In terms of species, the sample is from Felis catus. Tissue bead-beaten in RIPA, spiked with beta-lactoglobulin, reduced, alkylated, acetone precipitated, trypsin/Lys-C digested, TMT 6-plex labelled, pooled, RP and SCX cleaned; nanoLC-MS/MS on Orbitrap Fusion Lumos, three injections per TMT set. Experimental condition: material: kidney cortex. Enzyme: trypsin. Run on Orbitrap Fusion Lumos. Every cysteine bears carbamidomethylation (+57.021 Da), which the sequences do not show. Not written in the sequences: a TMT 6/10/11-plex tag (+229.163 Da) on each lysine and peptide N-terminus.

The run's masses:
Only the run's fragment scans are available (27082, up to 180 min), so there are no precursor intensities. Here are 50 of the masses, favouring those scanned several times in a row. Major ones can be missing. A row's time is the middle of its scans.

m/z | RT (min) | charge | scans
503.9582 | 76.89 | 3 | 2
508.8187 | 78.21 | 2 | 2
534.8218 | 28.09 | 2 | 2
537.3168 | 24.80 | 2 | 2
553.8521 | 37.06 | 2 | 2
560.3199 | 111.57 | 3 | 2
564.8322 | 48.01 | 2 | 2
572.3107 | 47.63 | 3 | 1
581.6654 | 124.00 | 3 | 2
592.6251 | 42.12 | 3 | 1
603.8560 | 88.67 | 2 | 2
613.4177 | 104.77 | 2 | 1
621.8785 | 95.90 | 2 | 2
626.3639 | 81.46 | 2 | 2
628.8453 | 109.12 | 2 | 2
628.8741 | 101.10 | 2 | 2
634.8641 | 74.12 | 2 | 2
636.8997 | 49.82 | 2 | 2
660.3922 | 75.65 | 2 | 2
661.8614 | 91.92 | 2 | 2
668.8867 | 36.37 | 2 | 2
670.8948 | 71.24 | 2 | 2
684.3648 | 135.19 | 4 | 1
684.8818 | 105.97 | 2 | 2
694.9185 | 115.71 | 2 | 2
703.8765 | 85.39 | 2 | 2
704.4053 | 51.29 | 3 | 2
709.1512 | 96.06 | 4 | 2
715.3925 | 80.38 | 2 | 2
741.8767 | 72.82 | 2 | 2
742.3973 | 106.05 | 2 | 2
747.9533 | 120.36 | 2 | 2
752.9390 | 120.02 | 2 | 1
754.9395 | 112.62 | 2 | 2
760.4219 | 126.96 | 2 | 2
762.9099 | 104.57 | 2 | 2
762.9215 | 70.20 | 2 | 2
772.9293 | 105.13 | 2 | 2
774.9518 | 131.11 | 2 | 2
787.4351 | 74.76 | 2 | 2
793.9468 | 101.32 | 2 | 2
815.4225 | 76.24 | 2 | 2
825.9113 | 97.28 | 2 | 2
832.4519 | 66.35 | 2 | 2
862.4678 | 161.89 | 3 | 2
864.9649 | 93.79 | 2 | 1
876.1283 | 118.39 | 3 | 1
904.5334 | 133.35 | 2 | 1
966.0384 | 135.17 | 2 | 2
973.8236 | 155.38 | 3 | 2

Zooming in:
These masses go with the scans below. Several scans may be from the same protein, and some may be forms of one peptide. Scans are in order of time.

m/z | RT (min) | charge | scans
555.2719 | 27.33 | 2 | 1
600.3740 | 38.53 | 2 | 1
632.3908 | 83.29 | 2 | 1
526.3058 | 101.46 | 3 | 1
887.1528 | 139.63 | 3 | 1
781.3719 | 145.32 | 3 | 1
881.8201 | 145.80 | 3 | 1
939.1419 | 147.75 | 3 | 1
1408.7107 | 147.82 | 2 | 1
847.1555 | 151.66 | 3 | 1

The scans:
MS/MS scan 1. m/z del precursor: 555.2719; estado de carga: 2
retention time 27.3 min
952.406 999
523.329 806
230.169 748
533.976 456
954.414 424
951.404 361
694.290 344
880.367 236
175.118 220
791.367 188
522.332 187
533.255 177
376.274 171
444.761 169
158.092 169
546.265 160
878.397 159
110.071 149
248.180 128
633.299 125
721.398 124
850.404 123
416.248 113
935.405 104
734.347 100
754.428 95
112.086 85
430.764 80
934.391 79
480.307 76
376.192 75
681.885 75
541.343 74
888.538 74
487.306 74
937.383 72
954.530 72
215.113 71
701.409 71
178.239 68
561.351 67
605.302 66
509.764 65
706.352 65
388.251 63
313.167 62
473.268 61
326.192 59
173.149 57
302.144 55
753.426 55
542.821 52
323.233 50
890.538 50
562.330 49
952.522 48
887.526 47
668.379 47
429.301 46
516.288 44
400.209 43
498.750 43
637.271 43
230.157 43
Fragment ions:
175.118: y1
376.192: y4
637.271: y6
694.290: y7
416.248: b1
473.268: b2
633.299: b3
734.347: b4
791.367: b5
878.397: b6
158.092: y1-NH3
215.113: y2-NH3
302.144: y3-NH3
388.251: a1
605.302: a3
706.352: a4
850.404: a6
546.265: precursor-H2O++
112.086: Imm-R-NH3
230.169: cleaved tag
Likeliest peptide: WGCTGSGR
Certainty: 99%
From: AB hydrolase-1 domain-containing protein (EPHX2, A0ABI7ZL20)

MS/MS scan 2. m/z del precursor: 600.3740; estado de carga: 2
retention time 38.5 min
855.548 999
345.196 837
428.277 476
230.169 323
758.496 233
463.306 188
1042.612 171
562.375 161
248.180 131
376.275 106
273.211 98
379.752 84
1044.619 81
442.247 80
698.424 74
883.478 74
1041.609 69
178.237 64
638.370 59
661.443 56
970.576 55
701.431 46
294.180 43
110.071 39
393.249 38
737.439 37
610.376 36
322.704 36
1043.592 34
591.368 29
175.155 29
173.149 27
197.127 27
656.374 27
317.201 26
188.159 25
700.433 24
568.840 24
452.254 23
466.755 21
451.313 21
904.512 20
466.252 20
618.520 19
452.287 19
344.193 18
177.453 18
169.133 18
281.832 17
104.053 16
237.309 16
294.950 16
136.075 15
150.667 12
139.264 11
Fragment ions:
376.275: y1
463.306: y2
562.375: y3
661.443: y4
758.496: y5
379.752: y5++
855.548: y6
428.277: y6++
345.196: b1
442.247: b2
638.370: b4
737.439: b5
317.201: a1
610.376: a4
591.368: precursor-H2O++
169.133: internal-PV-CO
197.127: internal-PV
294.180: internal-PPV
393.249: internal-PPVV
230.169: cleaved tag
Likeliest peptide: DPPVVSK
Certainty: 99%
From: AB hydrolase-1 domain-containing protein (EPHX2, A0ABI7ZL20)

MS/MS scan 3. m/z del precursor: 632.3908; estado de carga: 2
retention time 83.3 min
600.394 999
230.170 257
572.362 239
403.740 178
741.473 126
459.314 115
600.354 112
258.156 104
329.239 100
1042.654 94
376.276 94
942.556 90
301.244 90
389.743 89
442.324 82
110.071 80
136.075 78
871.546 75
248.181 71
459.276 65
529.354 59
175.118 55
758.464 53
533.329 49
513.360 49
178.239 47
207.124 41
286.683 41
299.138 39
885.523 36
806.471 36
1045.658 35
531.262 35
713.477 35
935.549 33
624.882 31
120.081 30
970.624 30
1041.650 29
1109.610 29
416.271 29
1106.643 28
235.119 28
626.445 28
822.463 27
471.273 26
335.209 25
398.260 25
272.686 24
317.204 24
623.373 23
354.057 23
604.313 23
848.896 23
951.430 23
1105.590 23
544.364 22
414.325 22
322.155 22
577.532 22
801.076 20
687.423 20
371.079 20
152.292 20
Fragment ions:
376.276: y1
822.463: y5
935.549: y6
329.239: b1
442.324: b2
513.360: b3
626.445: b4
741.473: b5
459.314: y2-CH4SO
687.423: y4-CH4SO
758.464: y5-CH4SO
871.546: y6-CH4SO
301.244: a1
414.325: a2
713.477: a5
600.394: precursor-CH4SO++
230.170: cleaved tag
Likeliest peptide: VLALDM[Oxidation]K
Certainty: 99%
From: AB hydrolase-1 domain-containing protein (EPHX2, A0ABI7ZL20)

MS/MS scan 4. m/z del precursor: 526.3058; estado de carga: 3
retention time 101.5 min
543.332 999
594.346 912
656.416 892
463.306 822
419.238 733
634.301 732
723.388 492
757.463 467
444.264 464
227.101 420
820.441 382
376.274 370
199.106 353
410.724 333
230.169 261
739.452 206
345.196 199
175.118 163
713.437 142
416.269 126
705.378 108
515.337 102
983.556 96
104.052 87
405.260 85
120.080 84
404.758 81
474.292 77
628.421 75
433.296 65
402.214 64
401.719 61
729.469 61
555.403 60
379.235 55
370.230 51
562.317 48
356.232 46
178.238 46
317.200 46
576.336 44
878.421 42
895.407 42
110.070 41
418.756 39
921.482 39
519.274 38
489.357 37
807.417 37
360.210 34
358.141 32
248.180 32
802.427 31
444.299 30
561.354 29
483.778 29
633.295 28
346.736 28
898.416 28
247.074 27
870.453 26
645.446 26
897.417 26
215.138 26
Fragment ions:
376.274: y1
463.306: y2
594.346: y3
723.388: y4
820.441: y5
410.724: y5++
921.482: y6
345.196: b1
444.264: b2
543.332: b3
656.416: b4
757.463: b5
983.556: b7
576.336: y3-H2O
705.378: y4-H2O
802.427: y5-H2O
401.719: y5-H2O++
402.214: y5-NH3++
739.452: b5-H2O
317.200: a1
416.269: a2
515.337: a3
628.421: a4
729.469: a5
199.106: internal-TP
215.138: internal-LT
227.101: internal-PE
358.141: internal-PEM
104.052: Imm-M
230.169: cleaved tag
Likeliest peptide: DVVLTPEMSK
Certainty: 99%
From: AB hydrolase-1 domain-containing protein (EPHX2, A0ABI7ZL20)

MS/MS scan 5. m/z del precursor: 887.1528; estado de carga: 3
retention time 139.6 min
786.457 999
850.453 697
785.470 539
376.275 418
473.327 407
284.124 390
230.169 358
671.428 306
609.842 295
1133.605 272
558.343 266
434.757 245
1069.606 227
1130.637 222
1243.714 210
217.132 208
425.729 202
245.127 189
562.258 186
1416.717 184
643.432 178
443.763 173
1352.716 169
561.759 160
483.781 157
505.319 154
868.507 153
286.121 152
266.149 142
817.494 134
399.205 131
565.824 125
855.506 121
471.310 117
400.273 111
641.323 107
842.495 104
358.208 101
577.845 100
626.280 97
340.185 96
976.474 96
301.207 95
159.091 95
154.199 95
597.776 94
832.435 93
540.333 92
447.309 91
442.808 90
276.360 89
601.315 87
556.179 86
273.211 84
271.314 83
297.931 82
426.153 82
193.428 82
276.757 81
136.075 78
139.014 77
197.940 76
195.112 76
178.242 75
Fragment ions:
376.275: y1
505.319: y2
850.453: y5
425.729: y5++
1133.605: y8
1416.717: y11
301.207: b1
400.273: b2
471.310: b3
558.343: b4
671.428: b5
785.470: b6
1130.637: b9
1243.714: b10
786.457: y5-CH4SO
832.435: y5-H2O
1069.606: y8-CH4SO
1352.716: y11-CH4SO
540.333: b4-H2O
868.507: b7-H2O
273.211: a1
643.432: a5
284.124: internal-PAD
230.169: cleaved tag
Likeliest peptide: AVASLNTPFIPADPSVPTM[Oxidation]EK
Certainty: 99%
From: AB hydrolase-1 domain-containing protein (EPHX2, A0ABI7ZL20)

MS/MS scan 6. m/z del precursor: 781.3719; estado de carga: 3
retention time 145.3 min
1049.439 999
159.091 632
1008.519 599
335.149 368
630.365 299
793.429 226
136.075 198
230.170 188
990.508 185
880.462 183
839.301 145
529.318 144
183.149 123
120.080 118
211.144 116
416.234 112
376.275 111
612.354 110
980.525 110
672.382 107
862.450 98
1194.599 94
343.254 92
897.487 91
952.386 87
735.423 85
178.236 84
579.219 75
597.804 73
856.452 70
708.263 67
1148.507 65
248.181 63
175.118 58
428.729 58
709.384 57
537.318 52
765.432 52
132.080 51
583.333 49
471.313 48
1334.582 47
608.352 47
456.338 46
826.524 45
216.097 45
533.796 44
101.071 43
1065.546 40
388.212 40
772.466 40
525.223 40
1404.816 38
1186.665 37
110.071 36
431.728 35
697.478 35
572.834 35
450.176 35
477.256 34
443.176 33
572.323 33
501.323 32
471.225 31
Fragment ions:
175.118: y1
335.149: y2
450.176: y3
579.219: y4
708.263: y5
839.301: y6
952.386: y7
1049.439: y8
525.223: y8++
1148.507: y9
1334.582: y10
416.234: b2
529.318: b3
630.365: b4
793.429: b5
880.462: b6
1008.519: b7
1194.599: b8
612.354: b4-H2O
862.450: b6-H2O
990.508: b7-H2O
501.323: a3
765.432: a5
980.525: a7
183.149: internal-PL-CO
211.144: internal-PL
216.097: internal-SQ
471.225: internal-PLME
101.071: Imm-Q
136.075: Imm-Y
159.091: Imm-W
230.170: cleaved tag
Likeliest peptide: GEITYSQWVPLMEEDCR
Certainty: 99%
From: AB hydrolase-1 domain-containing protein (EPHX2, A0ABI7ZL20)

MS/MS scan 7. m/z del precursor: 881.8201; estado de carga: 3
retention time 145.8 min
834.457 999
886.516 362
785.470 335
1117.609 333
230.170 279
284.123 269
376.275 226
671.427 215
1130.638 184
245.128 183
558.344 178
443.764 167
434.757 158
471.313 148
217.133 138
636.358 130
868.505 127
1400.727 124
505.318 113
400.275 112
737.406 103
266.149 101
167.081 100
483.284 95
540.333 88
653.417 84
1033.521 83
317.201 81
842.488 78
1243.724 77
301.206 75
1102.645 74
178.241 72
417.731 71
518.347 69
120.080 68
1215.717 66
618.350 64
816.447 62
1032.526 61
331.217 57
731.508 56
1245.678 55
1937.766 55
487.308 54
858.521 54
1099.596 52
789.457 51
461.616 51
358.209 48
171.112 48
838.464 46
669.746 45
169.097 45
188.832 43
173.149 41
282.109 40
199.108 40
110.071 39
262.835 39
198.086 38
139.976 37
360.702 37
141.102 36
Against scan 5, this peptide measures about 16.00 Da lighter. Shared peaks include that scan's b3, b4, b5, b6, b9, b10, y1 and y2. Shifted by that mass, divided by the ion's charge: scan 5's y5 to 834.457, y5++ to 417.731, y8 to 1117.609, y11 to 1400.727.
Fragment ions:
376.275: y1
505.318: y2
636.358: y3
737.406: y4
834.457: y5
417.731: y5++
1117.609: y8
1400.727: y11
301.206: b1
400.275: b2
471.313: b3
558.344: b4
671.427: b5
785.470: b6
886.516: b7
1130.638: b9
1243.724: b10
487.308: y2-H2O
618.350: y3-H2O
816.447: y5-H2O
1099.596: y8-H2O
540.333: b4-H2O
653.417: b5-H2O
868.505: b7-H2O
858.521: a7
1102.645: a9
141.102: internal-PA-CO
169.097: internal-PA
171.112: internal-VA
199.108: internal-TP
217.133: internal-PF-CO
245.128: internal-PF
284.123: internal-PAD
358.209: internal-PFI
120.080: Imm-F
230.170: cleaved tag
Likeliest peptide: AVASLNTPFIPADPSVPTMEK
Certainty: 99%
From: AB hydrolase-1 domain-containing protein (EPHX2, A0ABI7ZL20)

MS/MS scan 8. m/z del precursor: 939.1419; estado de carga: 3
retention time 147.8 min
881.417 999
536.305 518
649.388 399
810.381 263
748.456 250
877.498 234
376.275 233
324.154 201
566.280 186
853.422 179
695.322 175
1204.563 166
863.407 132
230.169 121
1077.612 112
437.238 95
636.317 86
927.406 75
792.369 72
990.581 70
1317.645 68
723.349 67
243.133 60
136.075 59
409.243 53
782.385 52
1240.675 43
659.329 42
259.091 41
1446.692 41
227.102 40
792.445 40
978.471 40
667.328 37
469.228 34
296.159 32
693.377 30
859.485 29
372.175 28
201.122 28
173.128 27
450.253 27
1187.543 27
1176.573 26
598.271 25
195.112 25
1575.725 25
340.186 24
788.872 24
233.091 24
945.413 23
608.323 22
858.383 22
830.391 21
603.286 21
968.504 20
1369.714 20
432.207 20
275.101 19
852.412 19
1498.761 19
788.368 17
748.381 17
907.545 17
Fragment ions:
376.275: y1
536.305: y2
649.388: y3
748.456: y4
877.498: y5
990.581: y6
1077.612: y7
1240.675: y8
1369.714: y9
1498.761: y10
450.253: b2
636.317: b4
723.349: b5
810.381: b6
881.417: b7
978.471: b8
1204.563: b10
1317.645: b11
1446.692: b12
1575.725: b13
859.485: y5-H2O
792.369: b6-H2O
863.407: b7-H2O
608.323: a4
782.385: a6
853.422: a7
1176.573: a10
173.128: internal-SL-CO
195.112: internal-PP
201.122: internal-SL
227.102: internal-PE
243.133: internal-EI
259.091: internal-EE
324.154: internal-PPE
340.186: internal-PEI
372.175: internal-EIE
437.238: internal-PPEI
469.228: internal-PEIE
566.280: internal-PPEIE
598.271: internal-PEIEE
695.322: internal-PPEIEE
136.075: Imm-Y
230.169: cleaved tag
Likeliest peptide: GYGESSAPPEIEEYSLEVLCK
Certainty: 99%
From: AB hydrolase-1 domain-containing protein (EPHX2, A0ABI7ZL20)

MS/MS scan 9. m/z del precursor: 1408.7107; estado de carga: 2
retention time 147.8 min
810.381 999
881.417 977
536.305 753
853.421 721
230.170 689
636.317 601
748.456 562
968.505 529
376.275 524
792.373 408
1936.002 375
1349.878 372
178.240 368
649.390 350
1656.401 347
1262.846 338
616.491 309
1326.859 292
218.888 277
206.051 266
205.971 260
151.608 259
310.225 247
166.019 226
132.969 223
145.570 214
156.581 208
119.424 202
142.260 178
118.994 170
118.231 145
Fragment ions:
376.275: y1
536.305: y2
649.390: y3
748.456: y4
636.317: b4
810.381: b6
881.417: b7
792.373: b6-H2O
853.421: a7
230.170: cleaved tag
Likeliest peptide: GYGESSAPPEIEEYSLEVLCK picked at isotope +1
Certainty: 90%
From: AB hydrolase-1 domain-containing protein (EPHX2, A0ABI7ZL20)

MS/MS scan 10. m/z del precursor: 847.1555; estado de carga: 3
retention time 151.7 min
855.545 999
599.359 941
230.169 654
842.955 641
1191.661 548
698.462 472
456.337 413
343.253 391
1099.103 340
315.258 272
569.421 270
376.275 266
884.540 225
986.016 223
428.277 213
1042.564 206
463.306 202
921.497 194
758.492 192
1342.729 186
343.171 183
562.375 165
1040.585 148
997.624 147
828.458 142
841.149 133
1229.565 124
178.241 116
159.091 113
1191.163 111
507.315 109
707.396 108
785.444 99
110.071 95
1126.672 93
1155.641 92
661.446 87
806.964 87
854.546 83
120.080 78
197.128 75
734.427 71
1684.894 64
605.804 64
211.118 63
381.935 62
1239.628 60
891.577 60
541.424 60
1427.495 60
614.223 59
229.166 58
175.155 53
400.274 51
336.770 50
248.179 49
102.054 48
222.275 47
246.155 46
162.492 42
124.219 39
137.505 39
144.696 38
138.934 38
Relative to scan 2, this peptide measures about 1339.71 Da heavier. Recurring here: that scan's y1, y2, y3, y4, y5, y6 and y6++. Shifted by that mass: that scan's b1 to 1684.894 (b12 here).
Fragment ions:
376.275: y1
463.306: y2
562.375: y3
661.446: y4
758.492: y5
855.545: y6
428.277: y6++
599.359: y9++
707.396: y11++
828.458: y13++
921.497: y14++
986.016: y15++
1042.564: y16++
1099.103: y17++
343.253: b1
456.337: b2
569.421: b3
698.462: b4
884.540: b5
997.624: b6
1126.672: b7
1342.729: b9
785.444: b11++
1684.894: b12
842.955: b12++
315.258: a1
541.424: a3
841.149: precursor-H2O+++
197.128: internal-PV
343.171: internal-DAR
102.054: Imm-E
159.091: Imm-W
230.169: cleaved tag
Likeliest peptide: ILIEWLETDARDPPVVSK
Certainty: 99%
From: AB hydrolase-1 domain-containing protein (EPHX2, A0ABI7ZL20)

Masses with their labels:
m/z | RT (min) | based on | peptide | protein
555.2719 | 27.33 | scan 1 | WGCTGSGR | EPHX2
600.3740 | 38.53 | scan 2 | DPPVVSK | EPHX2
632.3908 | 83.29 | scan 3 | VLALDM[Oxidation]K | EPHX2
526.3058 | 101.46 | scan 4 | DVVLTPEMSK | EPHX2
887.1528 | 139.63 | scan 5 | AVASLNTPFIPADPSVPTM[Oxidation]EK | EPHX2
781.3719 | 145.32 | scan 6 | GEITYSQWVPLMEEDCR | EPHX2
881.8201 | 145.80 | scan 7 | AVASLNTPFIPADPSVPTMEK | EPHX2
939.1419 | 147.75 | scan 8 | GYGESSAPPEIEEYSLEVLCK | EPHX2
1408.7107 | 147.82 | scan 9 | GYGESSAPPEIEEYSLEVLCK picked at isotope +1 | EPHX2
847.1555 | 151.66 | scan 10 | ILIEWLETDARDPPVVSK | EPHX2

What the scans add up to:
- Scans 1, 2, 3, 4, 5, 6, 7, 8, 9 and 10: 8 peptides of AB hydrolase-1 domain-containing protein (EPHX2, A0ABI7ZL20). These scans cover residues 56-72, 287-314, 353-373, 474-481, 495-504 and 536-553 of its 554 residues.